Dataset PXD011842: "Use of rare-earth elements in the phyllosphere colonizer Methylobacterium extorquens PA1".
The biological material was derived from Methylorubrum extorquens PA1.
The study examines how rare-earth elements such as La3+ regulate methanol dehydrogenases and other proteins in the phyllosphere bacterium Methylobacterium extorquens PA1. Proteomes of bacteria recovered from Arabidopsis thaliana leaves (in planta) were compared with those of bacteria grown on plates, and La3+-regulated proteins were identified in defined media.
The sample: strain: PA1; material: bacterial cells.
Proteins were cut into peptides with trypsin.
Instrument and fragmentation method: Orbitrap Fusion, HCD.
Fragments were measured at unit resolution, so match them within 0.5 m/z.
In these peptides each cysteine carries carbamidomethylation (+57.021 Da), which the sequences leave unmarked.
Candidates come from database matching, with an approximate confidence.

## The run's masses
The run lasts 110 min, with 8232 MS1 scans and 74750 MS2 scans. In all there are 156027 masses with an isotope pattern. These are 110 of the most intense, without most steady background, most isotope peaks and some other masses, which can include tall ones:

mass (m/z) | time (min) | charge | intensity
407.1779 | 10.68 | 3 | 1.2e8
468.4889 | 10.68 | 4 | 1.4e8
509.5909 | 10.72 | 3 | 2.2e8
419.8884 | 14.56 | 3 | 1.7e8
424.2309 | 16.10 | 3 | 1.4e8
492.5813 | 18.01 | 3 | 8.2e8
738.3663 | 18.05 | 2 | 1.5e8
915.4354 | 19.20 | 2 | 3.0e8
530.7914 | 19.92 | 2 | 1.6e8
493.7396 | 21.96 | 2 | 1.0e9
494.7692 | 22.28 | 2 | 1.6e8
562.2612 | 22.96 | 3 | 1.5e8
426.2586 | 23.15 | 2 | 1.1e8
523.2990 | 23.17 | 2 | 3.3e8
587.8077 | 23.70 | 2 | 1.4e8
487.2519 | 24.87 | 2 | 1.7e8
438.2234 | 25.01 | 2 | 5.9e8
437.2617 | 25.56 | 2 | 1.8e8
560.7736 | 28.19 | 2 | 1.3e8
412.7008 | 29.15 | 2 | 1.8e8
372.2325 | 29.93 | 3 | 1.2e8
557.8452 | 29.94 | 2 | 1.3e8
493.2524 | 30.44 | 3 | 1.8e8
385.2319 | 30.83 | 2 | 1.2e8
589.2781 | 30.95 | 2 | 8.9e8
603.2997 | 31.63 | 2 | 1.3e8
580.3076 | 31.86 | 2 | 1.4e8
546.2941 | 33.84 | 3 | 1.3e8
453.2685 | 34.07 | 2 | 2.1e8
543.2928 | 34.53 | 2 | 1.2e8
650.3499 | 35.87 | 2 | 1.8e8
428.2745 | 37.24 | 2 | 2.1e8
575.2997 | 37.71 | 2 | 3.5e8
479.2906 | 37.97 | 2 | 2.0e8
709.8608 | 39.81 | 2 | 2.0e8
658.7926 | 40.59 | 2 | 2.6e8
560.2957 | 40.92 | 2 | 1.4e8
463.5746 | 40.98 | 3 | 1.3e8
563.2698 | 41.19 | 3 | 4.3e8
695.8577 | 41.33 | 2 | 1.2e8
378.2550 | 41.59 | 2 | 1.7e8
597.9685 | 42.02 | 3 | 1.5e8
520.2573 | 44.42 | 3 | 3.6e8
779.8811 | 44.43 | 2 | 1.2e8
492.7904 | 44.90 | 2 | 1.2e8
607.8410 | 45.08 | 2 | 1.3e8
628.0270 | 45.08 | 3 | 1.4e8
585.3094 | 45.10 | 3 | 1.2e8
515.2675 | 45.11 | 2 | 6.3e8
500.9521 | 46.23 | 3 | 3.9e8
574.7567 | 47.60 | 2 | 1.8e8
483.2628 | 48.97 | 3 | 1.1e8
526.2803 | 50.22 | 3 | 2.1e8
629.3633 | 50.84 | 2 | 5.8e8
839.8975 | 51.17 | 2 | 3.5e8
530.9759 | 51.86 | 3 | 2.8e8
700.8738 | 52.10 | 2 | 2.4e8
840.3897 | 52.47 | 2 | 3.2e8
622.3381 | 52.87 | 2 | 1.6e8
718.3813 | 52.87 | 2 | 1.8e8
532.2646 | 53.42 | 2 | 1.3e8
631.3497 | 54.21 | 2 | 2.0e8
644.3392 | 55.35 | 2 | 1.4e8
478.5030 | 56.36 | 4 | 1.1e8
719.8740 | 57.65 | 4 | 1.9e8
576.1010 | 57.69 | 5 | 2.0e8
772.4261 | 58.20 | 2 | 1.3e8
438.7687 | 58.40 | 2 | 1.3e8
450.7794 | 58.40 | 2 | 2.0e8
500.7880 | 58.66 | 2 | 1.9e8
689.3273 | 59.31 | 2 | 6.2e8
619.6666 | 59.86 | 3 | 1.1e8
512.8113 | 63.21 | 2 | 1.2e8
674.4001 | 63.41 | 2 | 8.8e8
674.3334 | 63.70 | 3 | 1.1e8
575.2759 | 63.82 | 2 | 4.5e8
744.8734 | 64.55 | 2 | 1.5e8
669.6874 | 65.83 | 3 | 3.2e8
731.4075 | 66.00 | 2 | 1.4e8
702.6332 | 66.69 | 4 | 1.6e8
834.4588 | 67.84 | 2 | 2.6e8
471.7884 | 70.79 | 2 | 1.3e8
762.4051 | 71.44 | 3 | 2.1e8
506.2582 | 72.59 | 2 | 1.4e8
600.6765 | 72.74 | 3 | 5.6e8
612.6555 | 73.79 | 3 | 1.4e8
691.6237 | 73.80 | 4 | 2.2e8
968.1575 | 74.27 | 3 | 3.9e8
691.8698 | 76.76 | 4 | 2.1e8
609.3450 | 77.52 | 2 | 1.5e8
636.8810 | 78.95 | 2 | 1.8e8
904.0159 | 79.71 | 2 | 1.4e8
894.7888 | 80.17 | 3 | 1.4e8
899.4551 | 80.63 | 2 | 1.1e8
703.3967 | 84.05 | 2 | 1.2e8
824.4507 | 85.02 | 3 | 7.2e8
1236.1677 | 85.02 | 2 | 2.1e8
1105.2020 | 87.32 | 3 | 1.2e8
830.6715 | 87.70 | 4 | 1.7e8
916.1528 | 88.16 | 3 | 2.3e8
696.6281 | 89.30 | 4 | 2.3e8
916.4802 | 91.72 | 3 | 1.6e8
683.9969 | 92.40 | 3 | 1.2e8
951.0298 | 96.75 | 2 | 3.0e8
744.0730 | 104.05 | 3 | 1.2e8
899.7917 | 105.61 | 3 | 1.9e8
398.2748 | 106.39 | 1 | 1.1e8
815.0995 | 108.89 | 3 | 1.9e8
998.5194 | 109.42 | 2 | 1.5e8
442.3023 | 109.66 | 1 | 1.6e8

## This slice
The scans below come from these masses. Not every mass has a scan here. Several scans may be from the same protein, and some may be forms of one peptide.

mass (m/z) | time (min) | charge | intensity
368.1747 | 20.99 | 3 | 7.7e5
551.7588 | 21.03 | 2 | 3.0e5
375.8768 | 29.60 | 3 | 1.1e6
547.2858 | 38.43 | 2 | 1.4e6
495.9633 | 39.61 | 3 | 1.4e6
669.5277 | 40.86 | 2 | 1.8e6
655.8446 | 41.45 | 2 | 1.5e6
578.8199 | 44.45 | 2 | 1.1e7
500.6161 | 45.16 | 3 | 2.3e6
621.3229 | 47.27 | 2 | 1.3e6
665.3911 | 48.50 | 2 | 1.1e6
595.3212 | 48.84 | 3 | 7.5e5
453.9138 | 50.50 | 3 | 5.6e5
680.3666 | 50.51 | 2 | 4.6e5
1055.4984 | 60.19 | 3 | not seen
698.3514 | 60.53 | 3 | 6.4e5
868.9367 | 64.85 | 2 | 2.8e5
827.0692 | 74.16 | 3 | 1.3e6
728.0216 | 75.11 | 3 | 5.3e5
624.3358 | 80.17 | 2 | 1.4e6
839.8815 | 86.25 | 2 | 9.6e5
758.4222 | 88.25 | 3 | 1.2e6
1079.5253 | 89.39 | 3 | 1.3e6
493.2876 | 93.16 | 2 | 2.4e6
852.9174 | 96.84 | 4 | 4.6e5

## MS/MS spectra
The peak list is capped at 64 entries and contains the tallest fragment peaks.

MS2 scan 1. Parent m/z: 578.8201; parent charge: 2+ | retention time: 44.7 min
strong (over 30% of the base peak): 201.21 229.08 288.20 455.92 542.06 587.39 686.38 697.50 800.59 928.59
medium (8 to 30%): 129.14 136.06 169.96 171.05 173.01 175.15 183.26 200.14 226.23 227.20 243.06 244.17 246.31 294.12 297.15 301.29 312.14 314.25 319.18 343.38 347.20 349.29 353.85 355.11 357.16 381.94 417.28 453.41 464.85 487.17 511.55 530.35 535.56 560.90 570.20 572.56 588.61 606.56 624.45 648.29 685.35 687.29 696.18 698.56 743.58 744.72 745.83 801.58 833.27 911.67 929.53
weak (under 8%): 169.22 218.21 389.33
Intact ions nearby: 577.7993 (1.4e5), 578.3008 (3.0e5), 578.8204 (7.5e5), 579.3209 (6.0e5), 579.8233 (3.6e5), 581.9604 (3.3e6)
Best match: VEQGGVGLELR (confidence 99%)
Source protein: Transglutaminase-like domain-containing protein (TK0001_2289, A0A2N9ANF7, Methylorubrum extorquens)
Peak identities: y1 = 175.15; y2 = 288.20; y3 = 417.28; y4 = 530.35; y5 = 587.39; y6 = 686.38; y7 = 743.58; y8 = 800.59; y9 = 928.59; y9^2 = 464.85; b2 = 229.08; b3 = 357.16; y9-H2O^2 = 455.92; a2 = 201.21; y7+i = 744.72; y8+i = 801.58; y9+i = 929.53

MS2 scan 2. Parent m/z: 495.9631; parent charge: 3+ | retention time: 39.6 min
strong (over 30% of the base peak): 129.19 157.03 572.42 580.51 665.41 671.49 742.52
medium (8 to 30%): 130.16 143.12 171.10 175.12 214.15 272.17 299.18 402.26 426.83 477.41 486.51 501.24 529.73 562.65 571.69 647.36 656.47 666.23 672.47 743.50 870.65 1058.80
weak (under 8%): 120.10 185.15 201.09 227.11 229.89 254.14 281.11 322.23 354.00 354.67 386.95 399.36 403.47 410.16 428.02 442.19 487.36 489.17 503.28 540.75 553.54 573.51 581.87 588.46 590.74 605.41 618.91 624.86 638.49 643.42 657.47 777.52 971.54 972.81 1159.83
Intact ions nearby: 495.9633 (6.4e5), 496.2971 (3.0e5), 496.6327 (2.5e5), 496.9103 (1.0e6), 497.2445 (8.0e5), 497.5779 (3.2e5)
Best match: GVGITSTQAVAVVKR (confidence 99%)
Source protein: tRNA pseudouridine synthase B (truB, A0A2N9AQS3, Methylorubrum extorquens)
Peak identities: y1 = 175.12; y3 = 402.26; y4 = 501.24; y5 = 572.42; y6 = 671.49; y7 = 742.52; y8 = 870.65; y9 = 971.54; y9^2 = 486.51; y10 = 1058.80; y10^2 = 529.73; y11 = 1159.83; y11^2 = 580.51; y13^2 = 665.41; b2 = 157.03; b3 = 214.15; b9-H2O^2 = 399.36; b14-H2O^2 = 647.36; a2 = 129.19; y9-H2O^2 or y14^3 = 477.41; b14^2 or y13-H2O^2 = 656.47; y5+i = 573.51; y6+i = 672.47; y7+i = 743.50

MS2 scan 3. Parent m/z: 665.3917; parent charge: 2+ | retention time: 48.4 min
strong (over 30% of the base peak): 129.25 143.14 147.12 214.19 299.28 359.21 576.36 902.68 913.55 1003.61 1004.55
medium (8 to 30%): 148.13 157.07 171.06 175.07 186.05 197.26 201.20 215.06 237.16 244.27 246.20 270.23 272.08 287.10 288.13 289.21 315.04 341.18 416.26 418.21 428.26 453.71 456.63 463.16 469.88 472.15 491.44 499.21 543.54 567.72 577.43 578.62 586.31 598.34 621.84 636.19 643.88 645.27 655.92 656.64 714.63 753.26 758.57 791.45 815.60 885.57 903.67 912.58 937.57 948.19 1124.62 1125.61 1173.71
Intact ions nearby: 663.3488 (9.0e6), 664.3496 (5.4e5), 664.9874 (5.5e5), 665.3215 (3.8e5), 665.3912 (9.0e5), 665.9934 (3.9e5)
Relative to scan 2, this peptide measures about 156.10 Da lighter. The peaks in common include that scan's b2 and b3. Moved by the same mass: that scan's y3 to 246.20 (y2 here), y5 to 416.26 (y4 here), y7 to 586.31 (y6 here), y9 to 815.60 (y8 here), y10 to 902.68 (y9 here).
Best match: GVGITSTQAVAVVK (confidence 99%)
Source protein: tRNA pseudouridine synthase B (truB, A0A2N9AQS3, Methylorubrum extorquens)
Peak identities: y1 = 147.12; y2 = 246.20; y4 = 416.26; y6 = 586.31; y8 = 815.60; y9 = 902.68; y10 = 1003.61; y12 = 1173.71; b2 = 157.07; b3 = 214.19; b5 = 428.26; b7-H2O = 598.34; a3 = 186.05; a4 = 299.28; a2 or y1-H2O = 129.25; p-H2O^2 = 656.64; y9+i = 903.67; y10+i = 1004.55

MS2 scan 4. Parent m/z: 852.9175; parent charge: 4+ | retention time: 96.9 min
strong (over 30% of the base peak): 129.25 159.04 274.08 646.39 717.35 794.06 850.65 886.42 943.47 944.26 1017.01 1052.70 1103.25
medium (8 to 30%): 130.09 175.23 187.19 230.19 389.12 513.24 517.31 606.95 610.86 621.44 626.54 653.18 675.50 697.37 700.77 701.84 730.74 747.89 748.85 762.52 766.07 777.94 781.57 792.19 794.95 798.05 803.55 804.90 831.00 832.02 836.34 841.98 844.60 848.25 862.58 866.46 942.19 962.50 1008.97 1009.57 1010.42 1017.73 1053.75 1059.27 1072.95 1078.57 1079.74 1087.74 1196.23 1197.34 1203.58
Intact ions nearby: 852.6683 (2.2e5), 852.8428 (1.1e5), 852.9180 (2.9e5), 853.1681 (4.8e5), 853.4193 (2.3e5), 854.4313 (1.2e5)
Best match: ITKPFSDEVWTSMDALGERIDADLAEQDVR as its M+1 isotope (confidence 99%)
Source protein: Transglutaminase-like domain-containing protein (TK0001_2289, A0A2N9ANF7, Methylorubrum extorquens)
Peak identities: y1 = 175.23; y2 = 274.08; y3 = 389.12; y4 = 517.31; y5 = 646.39; y6 = 717.35; y14^2 = 794.06; y15^2 = 850.65; y16^2 = 886.42; y17^2 = 943.47; y18^2 = 1008.97; y19^2 = 1052.70; y20^2 = 1103.25; y21^2 = 1196.23; y22^3 = 831.00; b10 = 1203.58; a2 = 187.19; y21^3 or b21^3 = 798.05; p-H2O^4 = 848.25; Imm-W = 159.04

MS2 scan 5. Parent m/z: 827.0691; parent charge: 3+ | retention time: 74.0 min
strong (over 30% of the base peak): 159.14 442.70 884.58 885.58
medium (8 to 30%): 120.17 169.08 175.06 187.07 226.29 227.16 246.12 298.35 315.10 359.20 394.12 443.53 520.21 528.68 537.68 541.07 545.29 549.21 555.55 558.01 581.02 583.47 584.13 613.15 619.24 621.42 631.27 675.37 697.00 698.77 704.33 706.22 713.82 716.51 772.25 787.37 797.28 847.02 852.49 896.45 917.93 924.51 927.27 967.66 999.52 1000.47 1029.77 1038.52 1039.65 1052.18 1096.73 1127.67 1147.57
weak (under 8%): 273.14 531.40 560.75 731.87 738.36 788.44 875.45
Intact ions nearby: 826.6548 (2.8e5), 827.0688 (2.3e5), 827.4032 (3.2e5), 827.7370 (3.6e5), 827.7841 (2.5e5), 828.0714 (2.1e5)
Best match: VSPENHFINWQQDPAGNWLAR (confidence 99%)
Source protein: Transglutaminase-like domain-containing protein (TK0001_2289, A0A2N9ANF7, Methylorubrum extorquens)
Peak identities: y1 = 175.06; y2 = 246.12; y3 = 359.20; y4 = 545.29; y4^2 = 273.14; y6 = 716.51; y7 = 787.37; y8 = 884.58; y8^2 = 442.70; y9 = 999.52; y10 = 1127.67; b2 = 187.07; b8 = 924.51; b9 = 1038.52; b10^2 = 613.15; b14^2 = 847.02; b2-H2O = 169.08; b12-H2O^2 = 731.87; b18-H2O^2 = 1052.18; Imm-F = 120.17; Imm-W = 159.14; y8+i = 885.58; b9+i = 1039.65

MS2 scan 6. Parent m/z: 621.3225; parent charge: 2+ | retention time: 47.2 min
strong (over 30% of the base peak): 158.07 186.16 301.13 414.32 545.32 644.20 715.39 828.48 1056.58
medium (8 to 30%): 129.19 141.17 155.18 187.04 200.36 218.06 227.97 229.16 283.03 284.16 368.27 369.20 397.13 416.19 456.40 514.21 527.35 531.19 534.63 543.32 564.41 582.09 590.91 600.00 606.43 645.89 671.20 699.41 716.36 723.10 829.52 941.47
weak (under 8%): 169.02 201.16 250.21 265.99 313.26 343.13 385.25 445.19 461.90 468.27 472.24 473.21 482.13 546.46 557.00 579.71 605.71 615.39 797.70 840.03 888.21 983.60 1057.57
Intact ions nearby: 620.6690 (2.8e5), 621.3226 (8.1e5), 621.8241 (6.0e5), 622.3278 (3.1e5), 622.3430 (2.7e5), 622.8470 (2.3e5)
Best match: NADLIAVEDGPK (confidence 99%)
Source protein: Transglutaminase-like domain-containing protein (TK0001_2289, A0A2N9ANF7, Methylorubrum extorquens)
Peak identities: y4 = 416.19; y5 = 545.32; y6 = 644.20; y7 = 715.39; y8 = 828.48; y10 = 1056.58; y11^2 = 564.41; b2 = 186.16; b4 = 414.32; b5 = 527.35; y1-H2O = 129.19; b2-NH3 = 169.02; b3-H2O = 283.03; b4-NH3 = 397.13; a2 = 158.07; b3-NH3 or y3-NH3 = 284.16; b3 or y3 = 301.13; b9 or y9 = 941.47; y5+i = 546.46; y7+i = 716.36; y8+i = 829.52; y10+i = 1057.57

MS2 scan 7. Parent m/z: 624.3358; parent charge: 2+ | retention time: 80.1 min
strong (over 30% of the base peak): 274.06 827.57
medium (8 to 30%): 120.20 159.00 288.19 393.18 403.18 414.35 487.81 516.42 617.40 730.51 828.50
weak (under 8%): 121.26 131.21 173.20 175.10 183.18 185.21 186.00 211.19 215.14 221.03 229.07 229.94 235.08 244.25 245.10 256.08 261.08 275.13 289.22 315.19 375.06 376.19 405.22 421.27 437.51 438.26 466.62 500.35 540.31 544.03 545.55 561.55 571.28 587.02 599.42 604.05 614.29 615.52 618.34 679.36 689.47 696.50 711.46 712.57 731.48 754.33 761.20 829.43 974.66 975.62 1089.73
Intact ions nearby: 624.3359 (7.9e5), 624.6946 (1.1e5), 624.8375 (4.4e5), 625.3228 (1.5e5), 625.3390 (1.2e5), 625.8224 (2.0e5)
Best match: TGDFPLTLDLR (confidence 99%)
Source protein: Transglutaminase-like domain-containing protein (TK0001_2289, A0A2N9ANF7, Methylorubrum extorquens)
Peak identities: y1 = 175.10; y2 = 288.19; y4 = 516.42; y5 = 617.40; y6 = 730.51; y7 = 827.57; y7^2 = 414.35; y8 = 974.66; y8^2 = 487.81; y9 = 1089.73; b2 = 159.00; b3 = 274.06; b4 = 421.27; y5-H2O = 599.42; b3-H2O = 256.08; b5-H2O = 500.35; a2 = 131.21; a4 = 393.18; y3 or b4-H2O = 403.18; Imm-F = 120.20; y5+i = 618.34; y6+i = 731.48; y7+i = 828.50; y8+i = 975.62

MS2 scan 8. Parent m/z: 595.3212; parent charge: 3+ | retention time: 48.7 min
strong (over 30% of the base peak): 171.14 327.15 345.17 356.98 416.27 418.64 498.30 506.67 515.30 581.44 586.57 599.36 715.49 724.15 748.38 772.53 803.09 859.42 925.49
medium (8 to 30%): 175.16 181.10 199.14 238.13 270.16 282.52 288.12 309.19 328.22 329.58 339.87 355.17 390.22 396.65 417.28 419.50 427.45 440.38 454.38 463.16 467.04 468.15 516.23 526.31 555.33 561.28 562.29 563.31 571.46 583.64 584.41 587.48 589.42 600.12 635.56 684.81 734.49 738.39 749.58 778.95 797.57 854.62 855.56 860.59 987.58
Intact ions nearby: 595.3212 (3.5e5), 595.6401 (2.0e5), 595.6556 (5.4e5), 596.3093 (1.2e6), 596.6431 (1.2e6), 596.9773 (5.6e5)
Best match: RLPMTPTGASGEAVAGLR (confidence 99%)
Source protein: Transglutaminase-like domain-containing protein (TK0001_2289, A0A2N9ANF7, Methylorubrum extorquens)
Peak identities: y1 = 175.16; y2 = 288.12; y3 = 345.17; y4 = 416.27; y5 = 515.30; y6 = 586.57; y7 = 715.49; y8 = 772.53; y9 = 859.42; y11 = 987.58; b4 = 498.30; b5 = 599.36; b7 = 797.57; b8 = 854.62; b9 = 925.49; b9^2 = 463.16; b10^2 = 506.67; b13^2 = 635.56; b14^2 = 684.81; y3-H2O = 327.15; b5-H2O = 581.44; b9-H2O^2 = 454.38; b2 or y2-H2O = 270.16; p-H2O^3 = 589.42; y4+i = 417.28; y5+i = 516.23; y6+i = 587.48; y9+i = 860.59

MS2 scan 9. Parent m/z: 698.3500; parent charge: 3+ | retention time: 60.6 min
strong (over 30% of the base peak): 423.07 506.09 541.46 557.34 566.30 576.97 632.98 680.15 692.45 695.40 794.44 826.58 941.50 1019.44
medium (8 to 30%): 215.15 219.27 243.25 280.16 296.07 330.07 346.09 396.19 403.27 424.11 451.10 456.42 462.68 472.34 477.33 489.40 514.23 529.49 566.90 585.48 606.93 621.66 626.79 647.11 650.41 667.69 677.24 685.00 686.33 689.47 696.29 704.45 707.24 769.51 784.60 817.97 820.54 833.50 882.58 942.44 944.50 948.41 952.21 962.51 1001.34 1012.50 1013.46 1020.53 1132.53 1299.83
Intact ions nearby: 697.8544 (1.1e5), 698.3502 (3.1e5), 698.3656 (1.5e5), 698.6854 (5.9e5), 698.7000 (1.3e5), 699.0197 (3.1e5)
Best match: QALEPWHVLGEEGSAGGTVR (confidence 99%)
Source protein: Transglutaminase-like domain-containing protein (TK0001_2289, A0A2N9ANF7, Methylorubrum extorquens)
Peak identities: y5 = 489.40; y7 = 647.11; y8 = 704.45; y9 = 833.50; y10 = 962.51; y11 = 1019.44; y12 = 1132.53; y14^2 = 685.00; y16^2 = 826.58; b10^2 = 566.30; b12^2 = 695.40; b3-NH3 = 296.07; b6-H2O = 707.24; b10-H2O^2 = 557.34; y8-H2O or b12-H2O^2 = 686.33; b8-NH3 or y10-H2O = 944.50; p-H2O^3 = 692.45; y11+i = 1020.53

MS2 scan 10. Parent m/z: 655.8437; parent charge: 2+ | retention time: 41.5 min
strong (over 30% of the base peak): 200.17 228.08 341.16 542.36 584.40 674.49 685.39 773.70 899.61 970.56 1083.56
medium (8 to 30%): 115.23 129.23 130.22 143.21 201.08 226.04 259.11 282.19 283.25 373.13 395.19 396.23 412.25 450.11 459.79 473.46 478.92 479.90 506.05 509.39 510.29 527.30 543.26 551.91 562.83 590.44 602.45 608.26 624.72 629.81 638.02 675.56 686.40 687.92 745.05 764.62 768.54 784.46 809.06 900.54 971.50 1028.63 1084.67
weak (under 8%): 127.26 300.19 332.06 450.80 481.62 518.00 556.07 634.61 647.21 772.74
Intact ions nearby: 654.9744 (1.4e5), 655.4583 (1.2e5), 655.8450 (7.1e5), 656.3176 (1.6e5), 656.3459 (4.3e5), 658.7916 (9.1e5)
Best match: NILADVTGNTHR (confidence 99%)
Source protein: Transglutaminase-like domain-containing protein (TK0001_2289, A0A2N9ANF7, Methylorubrum extorquens)
Peak identities: y5 = 584.40; y6 = 685.39; y8 = 899.61; y9 = 970.56; y10 = 1083.56; y10^2 = 542.36; b2 = 228.08; b3 = 341.16; b4 = 412.25; y3-NH3 = 396.23; b5-H2O = 509.39; a2 = 200.17; b4-NH3 or y3-H2O = 395.19; y4 or b5 = 527.30; y7 or b8 = 784.46; y6+i = 686.40; y8+i = 900.54; y9+i = 971.50; y10+i = 1084.67

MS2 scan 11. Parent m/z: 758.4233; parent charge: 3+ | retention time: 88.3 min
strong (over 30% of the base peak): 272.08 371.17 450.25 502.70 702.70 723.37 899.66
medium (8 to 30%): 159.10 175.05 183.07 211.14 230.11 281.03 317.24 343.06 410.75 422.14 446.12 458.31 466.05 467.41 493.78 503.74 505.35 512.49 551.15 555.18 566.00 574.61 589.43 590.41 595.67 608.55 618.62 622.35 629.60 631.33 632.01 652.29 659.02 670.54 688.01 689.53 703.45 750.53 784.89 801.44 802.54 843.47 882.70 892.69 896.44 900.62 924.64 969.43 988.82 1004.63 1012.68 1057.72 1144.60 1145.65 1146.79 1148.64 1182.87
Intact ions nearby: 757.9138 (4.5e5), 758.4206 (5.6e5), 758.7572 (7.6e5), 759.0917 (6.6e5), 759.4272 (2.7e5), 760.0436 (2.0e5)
Best match: AGHAGTLDPLASGILPIALGEATK (confidence 99%)
Source protein: tRNA pseudouridine synthase B (truB, A0A2N9AQS3, Methylorubrum extorquens)
Peak identities: y5 = 505.35; y7 = 689.53; y8 = 802.54; y9 = 899.66; y9^2 = 450.25; y10 = 1012.68; y12 = 1182.87; b7 = 608.55; b8 = 723.37; b9^2 = 410.75; b11^2 = 502.70; b13 = 1148.64; b14^2 = 631.33; b15^2 = 688.01; b13-H2O^2 = 566.00; b10^2 or a6 = 467.41; y20^2 or b21-H2O^2 = 969.43; b11 or y21^2 = 1004.63; y9+i = 900.62

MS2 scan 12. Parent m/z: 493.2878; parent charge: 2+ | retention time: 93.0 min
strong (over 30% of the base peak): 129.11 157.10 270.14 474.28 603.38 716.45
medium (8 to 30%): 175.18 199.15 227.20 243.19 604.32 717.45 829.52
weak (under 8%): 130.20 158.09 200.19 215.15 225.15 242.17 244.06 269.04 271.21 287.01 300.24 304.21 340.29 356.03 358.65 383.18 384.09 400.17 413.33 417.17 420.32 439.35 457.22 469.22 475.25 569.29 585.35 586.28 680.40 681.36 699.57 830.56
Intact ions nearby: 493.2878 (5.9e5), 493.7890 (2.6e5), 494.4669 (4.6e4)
Best match: unidentified

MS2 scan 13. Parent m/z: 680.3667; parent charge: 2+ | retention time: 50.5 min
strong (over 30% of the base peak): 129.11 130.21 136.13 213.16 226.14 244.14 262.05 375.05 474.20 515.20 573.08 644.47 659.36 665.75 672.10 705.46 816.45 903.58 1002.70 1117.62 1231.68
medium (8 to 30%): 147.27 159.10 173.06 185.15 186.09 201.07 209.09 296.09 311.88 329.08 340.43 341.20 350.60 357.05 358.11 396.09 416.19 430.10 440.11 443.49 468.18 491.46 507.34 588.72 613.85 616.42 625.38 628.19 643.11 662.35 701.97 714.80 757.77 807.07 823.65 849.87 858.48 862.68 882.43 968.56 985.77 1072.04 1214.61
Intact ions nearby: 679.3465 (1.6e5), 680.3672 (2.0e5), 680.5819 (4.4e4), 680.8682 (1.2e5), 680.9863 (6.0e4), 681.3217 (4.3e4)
Best match: KNDVSGWVVLDK (confidence 99%)
Source protein: tRNA pseudouridine synthase B (truB, A0A2N9AQS3, Methylorubrum extorquens)
Peak identities: y1 = 147.27; y2 = 262.05; y3 = 375.05; y4 = 474.20; y5 = 573.08; y7 = 816.45; y8 = 903.58; y9 = 1002.70; y10 = 1117.62; y11 = 1231.68; y11^2 = 616.42; b3 = 358.11; y1-H2O = 129.11; y11-NH3 = 1214.61; b2-NH3 = 226.14; b3-NH3 = 341.20; b4-NH3 = 440.11; b9-NH3 = 968.56; Imm-W = 159.10

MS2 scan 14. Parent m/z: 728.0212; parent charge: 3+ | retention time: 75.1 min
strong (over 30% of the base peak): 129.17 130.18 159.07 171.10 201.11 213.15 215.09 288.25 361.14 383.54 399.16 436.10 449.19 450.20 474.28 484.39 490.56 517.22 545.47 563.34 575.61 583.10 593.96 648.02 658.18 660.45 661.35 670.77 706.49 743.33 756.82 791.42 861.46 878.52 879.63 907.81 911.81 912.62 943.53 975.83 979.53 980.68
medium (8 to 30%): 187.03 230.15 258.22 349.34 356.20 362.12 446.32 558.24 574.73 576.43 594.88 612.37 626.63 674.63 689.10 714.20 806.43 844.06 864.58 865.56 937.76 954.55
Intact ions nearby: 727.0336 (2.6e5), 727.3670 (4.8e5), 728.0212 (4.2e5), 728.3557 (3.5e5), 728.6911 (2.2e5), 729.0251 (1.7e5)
Best match: ITKPFSDEVWTSMDALGER (confidence 99%)
Source protein: Transglutaminase-like domain-containing protein (TK0001_2289, A0A2N9ANF7, Methylorubrum extorquens)
Peak identities: y3 = 361.14; y4 = 474.28; y5 = 545.47; y6 = 660.45; y7 = 791.42; y8 = 878.52; y9 = 979.53; y9^2 = 490.56; b2 = 215.09; b6 = 674.63; b16^2 = 911.81; Imm-W = 159.07; y6+i = 661.35; y8+i = 879.63

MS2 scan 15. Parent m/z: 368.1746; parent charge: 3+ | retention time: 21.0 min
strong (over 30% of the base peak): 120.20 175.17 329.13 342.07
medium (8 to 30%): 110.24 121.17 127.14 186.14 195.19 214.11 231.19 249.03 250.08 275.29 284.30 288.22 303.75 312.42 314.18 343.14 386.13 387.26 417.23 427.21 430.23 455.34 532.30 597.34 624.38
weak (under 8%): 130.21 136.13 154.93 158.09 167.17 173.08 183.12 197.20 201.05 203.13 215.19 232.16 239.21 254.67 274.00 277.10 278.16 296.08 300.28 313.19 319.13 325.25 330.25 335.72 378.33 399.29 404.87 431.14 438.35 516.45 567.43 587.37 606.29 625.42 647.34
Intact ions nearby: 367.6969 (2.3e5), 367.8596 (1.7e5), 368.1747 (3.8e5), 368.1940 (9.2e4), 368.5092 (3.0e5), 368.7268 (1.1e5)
Best match: FEAMGHTPGR (confidence 99%)
Source protein: Transglutaminase-like domain-containing protein (TK0001_2289, A0A2N9ANF7, Methylorubrum extorquens)
Peak identities: y1 = 175.17; y3 = 329.13; y4 = 430.23; y5 = 567.43; y5^2 = 284.30; y6 = 624.38; y7^2 = 378.33; b2 = 277.10; y2-H2O = 214.11; b8-H2O^2 = 427.21; a2 = 249.03; Imm-H = 110.24; Imm-F = 120.20; y4+i = 431.14; y6+i = 625.42

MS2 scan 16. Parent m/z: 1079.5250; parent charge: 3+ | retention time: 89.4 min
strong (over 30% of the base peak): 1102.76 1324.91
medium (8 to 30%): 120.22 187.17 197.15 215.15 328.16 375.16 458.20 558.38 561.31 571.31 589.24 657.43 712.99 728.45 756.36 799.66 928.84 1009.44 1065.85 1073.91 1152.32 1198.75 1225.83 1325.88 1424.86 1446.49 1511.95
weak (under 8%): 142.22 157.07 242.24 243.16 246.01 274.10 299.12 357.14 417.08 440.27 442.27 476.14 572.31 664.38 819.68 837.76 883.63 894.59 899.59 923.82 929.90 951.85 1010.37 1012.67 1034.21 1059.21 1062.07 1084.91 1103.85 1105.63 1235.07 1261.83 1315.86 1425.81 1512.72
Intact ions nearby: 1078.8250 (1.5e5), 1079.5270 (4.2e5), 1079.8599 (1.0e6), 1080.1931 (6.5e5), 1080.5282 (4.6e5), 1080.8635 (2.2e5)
Best match: LTMGGEPTFVSVDDFESPEWNVAAVGPTKR (confidence 99%)
Source protein: Transglutaminase-like domain-containing protein (TK0001_2289, A0A2N9ANF7, Methylorubrum extorquens)
Peak identities: y5 = 558.38; y6 = 657.43; y7 = 728.45; y10 = 1012.67; y11 = 1198.75; y12^2 = 664.38; y13 = 1424.86; y13^2 = 712.99; y14^2 = 756.36; y16^2 = 894.59; y18^2 = 1009.44; y19^2 = 1059.21; y20^2 = 1102.76; y21^2 = 1152.32; y22^2 = 1225.83; y24^2 = 1324.91; y27^2 = 1446.49; b2 = 215.15; b6 = 589.24; y1-H2O = 157.07; y24-H2O^2 = 1315.86; b2-H2O = 197.15; b3-H2O = 328.16; b5-H2O = 442.27; b6-H2O = 571.31; a2 = 187.17; a4 = 375.16; a6 = 561.31; y28^2 or y14 = 1511.95; p-H2O^3 = 1073.91; Imm-F = 120.22; b6-H2O+i = 572.31; y13+i = 1425.81

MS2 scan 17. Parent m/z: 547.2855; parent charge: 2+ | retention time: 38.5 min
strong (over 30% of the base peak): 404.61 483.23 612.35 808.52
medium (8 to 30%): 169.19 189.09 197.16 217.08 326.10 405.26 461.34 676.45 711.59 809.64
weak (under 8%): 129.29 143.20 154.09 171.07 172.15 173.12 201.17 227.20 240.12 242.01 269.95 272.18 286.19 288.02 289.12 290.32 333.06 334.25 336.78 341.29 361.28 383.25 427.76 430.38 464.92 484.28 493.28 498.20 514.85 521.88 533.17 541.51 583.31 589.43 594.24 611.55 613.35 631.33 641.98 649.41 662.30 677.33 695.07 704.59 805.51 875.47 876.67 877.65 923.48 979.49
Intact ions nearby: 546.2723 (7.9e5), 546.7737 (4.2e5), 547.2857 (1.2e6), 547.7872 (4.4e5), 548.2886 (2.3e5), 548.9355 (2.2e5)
Best match: GDLPVEPGGPR (confidence 99%)
Source protein: Transglutaminase-like domain-containing protein (TK0001_2289, A0A2N9ANF7, Methylorubrum extorquens)
Peak identities: y2 = 272.18; y5 = 483.23; y6 = 612.35; y7 = 711.59; y8 = 808.52; y8^2 = 404.61; y9^2 = 461.34; b2 = 173.12; b3 = 286.19; b4 = 383.25; a6 = 583.31; y5+i = 484.28; y6+i = 613.35; y8+i = 809.64

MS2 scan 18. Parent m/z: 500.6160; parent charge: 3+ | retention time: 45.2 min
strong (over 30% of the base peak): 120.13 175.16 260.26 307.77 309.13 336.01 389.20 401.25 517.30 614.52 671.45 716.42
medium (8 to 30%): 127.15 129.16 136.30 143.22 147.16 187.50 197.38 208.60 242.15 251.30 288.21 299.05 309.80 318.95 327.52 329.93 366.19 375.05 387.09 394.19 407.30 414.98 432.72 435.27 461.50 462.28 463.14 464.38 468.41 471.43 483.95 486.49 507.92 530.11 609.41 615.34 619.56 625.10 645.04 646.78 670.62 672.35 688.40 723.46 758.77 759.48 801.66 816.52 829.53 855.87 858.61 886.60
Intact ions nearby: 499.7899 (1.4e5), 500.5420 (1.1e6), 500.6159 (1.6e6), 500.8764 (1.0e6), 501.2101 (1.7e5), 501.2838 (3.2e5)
Best match: YDRPIALGPQTIR (confidence 99%)
Source protein: Transglutaminase-like domain-containing protein (TK0001_2289, A0A2N9ANF7, Methylorubrum extorquens)
Peak identities: y1 = 175.16; y2 = 288.21; y3 = 389.20; y4 = 517.30; y5 = 614.52; y5^2 = 307.77; y6 = 671.45; y6^2 = 336.01; b3 = 435.27; b6 = 716.42; b7 = 829.53; b8 = 886.60; a3 = 407.30; y5+i = 615.34; y6+i = 672.35

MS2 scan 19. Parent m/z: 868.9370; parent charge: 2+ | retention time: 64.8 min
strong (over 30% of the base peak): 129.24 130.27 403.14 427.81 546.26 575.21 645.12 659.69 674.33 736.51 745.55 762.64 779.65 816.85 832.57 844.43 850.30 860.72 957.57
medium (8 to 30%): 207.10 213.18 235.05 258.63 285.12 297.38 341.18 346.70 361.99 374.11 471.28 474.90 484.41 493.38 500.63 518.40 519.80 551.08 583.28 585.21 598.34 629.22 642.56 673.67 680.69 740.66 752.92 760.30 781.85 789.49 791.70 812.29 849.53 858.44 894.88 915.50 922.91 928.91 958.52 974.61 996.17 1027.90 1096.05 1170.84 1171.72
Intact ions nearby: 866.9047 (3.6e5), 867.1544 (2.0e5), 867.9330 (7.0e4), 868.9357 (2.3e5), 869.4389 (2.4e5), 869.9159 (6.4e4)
Best match: AYATCGGVLVAVGDVER (confidence 99%)
Source protein: tRNA pseudouridine synthase B (truB, A0A2N9AQS3, Methylorubrum extorquens)
Peak identities: y3 = 403.14; y5 = 575.21; y6 = 674.33; y7 = 745.55; y8 = 844.43; y9 = 957.57; b2 = 235.05; a2 = 207.10; p-NH3^2 = 860.72; y9+i = 958.52

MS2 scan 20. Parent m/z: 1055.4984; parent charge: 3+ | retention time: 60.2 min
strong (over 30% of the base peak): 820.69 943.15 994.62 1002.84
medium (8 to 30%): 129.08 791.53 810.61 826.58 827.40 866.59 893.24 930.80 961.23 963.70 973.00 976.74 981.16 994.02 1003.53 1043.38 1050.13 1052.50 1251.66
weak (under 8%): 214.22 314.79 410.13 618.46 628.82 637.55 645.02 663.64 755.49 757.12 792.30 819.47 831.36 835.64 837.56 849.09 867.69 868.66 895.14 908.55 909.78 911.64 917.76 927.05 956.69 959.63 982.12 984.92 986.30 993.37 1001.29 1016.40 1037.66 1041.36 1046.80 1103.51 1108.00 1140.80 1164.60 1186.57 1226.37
Best match: FEVTWGVETDTDDAEGRPVETSDVRPTR (confidence 90%)
Source protein: tRNA pseudouridine synthase B (truB, A0A2N9AQS3, Methylorubrum extorquens)
Peak identities: y5^2 = 314.79; y11^2 = 628.82; y15^2 = 835.64; y16^2 = 893.24; y23^2 = 1251.66; y25^3 = 930.80; y26^3 = 963.70; b7 = 819.47; b10 = 1164.60; b18^2 = 1003.53; y9-NH3 = 1043.38; y15-H2O^2 = 826.58; b18-H2O^2 = 994.62

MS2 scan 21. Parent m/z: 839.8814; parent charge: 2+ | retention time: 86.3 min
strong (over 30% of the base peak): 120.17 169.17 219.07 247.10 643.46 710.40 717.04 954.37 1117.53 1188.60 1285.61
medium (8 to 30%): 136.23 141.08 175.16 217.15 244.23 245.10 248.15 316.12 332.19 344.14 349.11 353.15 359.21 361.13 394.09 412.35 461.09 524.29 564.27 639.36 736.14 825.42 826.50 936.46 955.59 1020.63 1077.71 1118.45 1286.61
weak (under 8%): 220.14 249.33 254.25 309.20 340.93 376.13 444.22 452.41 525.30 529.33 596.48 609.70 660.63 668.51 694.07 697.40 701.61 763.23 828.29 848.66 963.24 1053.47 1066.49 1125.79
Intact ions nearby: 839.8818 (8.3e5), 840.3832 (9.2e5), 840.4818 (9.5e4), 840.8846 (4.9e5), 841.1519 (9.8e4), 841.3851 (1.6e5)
Best match: FVFPAYEDADYWR (confidence 99%)
Source protein: Transglutaminase-like domain-containing protein (TK0001_2289, A0A2N9ANF7, Methylorubrum extorquens)
Peak identities: y1 = 175.16; y2 = 361.13; y3 = 524.29; y4 = 639.36; y5 = 710.40; y6 = 825.42; y7 = 954.37; y8 = 1117.53; y9 = 1188.60; y10 = 1285.61; y10^2 = 643.46; y11^2 = 717.04; b2 = 247.10; y2-NH3 = 344.14; y7-H2O = 936.46; b3-H2O = 376.13; a2 = 219.07; a6 = 697.40; Imm-Y = 136.23; y3+i = 525.30; y6+i = 826.50; y8+i = 1118.45; y10+i = 1286.61

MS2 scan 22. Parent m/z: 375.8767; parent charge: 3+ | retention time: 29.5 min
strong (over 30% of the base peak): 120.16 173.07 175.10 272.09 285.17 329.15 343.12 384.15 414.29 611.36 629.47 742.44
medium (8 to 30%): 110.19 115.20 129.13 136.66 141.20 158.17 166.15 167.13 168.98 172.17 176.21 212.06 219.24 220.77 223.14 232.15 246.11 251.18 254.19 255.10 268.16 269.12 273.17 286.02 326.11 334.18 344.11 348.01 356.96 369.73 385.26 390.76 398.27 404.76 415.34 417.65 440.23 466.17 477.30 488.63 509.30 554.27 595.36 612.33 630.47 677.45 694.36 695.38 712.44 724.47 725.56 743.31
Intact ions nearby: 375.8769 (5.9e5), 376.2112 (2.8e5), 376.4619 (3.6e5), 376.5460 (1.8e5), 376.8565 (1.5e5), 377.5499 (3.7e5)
Best match: VFHLGGTAAPR (confidence 99%)
Source protein: tRNA pseudouridine synthase B (truB, A0A2N9AQS3, Methylorubrum extorquens)
Peak identities: y1 = 175.10; y2 = 272.09; y3 = 343.12; y4 = 414.29; y7 = 629.47; y8 = 742.44; y9^2 = 440.23; b3 = 384.15; b5 = 554.27; b6 = 611.36; b7 = 712.44; b7^2 = 356.96; y2-H2O = 254.19; a2 = 219.24; Imm-H = 110.19; Imm-F = 120.16; y4+i = 415.34; b6+i = 612.33; y7+i = 630.47; y8+i = 743.31

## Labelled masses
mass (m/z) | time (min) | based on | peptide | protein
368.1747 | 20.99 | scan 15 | FEAMGHTPGR | Transglutaminase-like domain-containing protein (A0A2N9ANF7)
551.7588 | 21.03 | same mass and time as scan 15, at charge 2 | FEAMGHTPGR | Transglutaminase-like domain-containing protein (A0A2N9ANF7)
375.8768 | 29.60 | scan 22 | VFHLGGTAAPR | truB
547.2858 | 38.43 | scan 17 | GDLPVEPGGPR | Transglutaminase-like domain-containing protein (A0A2N9ANF7)
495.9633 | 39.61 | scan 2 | GVGITSTQAVAVVKR | truB
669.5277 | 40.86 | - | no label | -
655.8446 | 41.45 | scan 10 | NILADVTGNTHR | Transglutaminase-like domain-containing protein (A0A2N9ANF7)
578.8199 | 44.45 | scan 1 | VEQGGVGLELR | Transglutaminase-like domain-containing protein (A0A2N9ANF7)
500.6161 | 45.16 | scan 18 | YDRPIALGPQTIR | Transglutaminase-like domain-containing protein (A0A2N9ANF7)
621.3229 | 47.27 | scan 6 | NADLIAVEDGPK | Transglutaminase-like domain-containing protein (A0A2N9ANF7)
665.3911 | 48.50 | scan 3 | GVGITSTQAVAVVK | truB
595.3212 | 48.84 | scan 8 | RLPMTPTGASGEAVAGLR | Transglutaminase-like domain-containing protein (A0A2N9ANF7)
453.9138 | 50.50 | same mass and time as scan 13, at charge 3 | KNDVSGWVVLDK | truB
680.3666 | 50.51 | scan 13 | KNDVSGWVVLDK | truB
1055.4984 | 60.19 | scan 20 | FEVTWGVETDTDDAEGRPVETSDVRPTR | truB
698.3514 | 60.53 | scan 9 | QALEPWHVLGEEGSAGGTVR | Transglutaminase-like domain-containing protein (A0A2N9ANF7)
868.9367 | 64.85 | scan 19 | AYATCGGVLVAVGDVER | truB
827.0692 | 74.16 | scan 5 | VSPENHFINWQQDPAGNWLAR | Transglutaminase-like domain-containing protein (A0A2N9ANF7)
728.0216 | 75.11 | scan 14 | ITKPFSDEVWTSMDALGER | Transglutaminase-like domain-containing protein (A0A2N9ANF7)
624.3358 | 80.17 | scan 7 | TGDFPLTLDLR | Transglutaminase-like domain-containing protein (A0A2N9ANF7)
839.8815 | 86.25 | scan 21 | FVFPAYEDADYWR | Transglutaminase-like domain-containing protein (A0A2N9ANF7)
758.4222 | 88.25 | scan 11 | AGHAGTLDPLASGILPIALGEATK | truB
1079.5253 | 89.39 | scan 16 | LTMGGEPTFVSVDDFESPEWNVAAVGPTKR | Transglutaminase-like domain-containing protein (A0A2N9ANF7)
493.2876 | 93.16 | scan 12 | no label | -
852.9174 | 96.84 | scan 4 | ITKPFSDEVWTSMDALGERIDADLAEQDVR as its M+1 isotope | Transglutaminase-like domain-containing protein (A0A2N9ANF7)

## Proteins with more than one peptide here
- Scans 1, 4, 5, 6, 7, 8, 9, 10, 14, 15, 16, 17, 18 and 21: 14 peptides of Transglutaminase-like domain-containing protein (TK0001_2289, A0A2N9ANF7, Methylorubrum extorquens). These scans cover residues 37-49, 67-87, 319-378, 430-441, 464-476, 582-592, 818-829, 941-971, 1000-1017, 1083-1092 and 1101-1111 of its 1116 residues.
- Scans 2, 3, 11, 13, 19, 20 and 22: 7 peptides of tRNA pseudouridine synthase B (truB, A0A2N9AQS3, Methylorubrum extorquens). These scans cover residues 62-88, 95-118, 132-159, 323-339 and 347-357 of its 358 residues.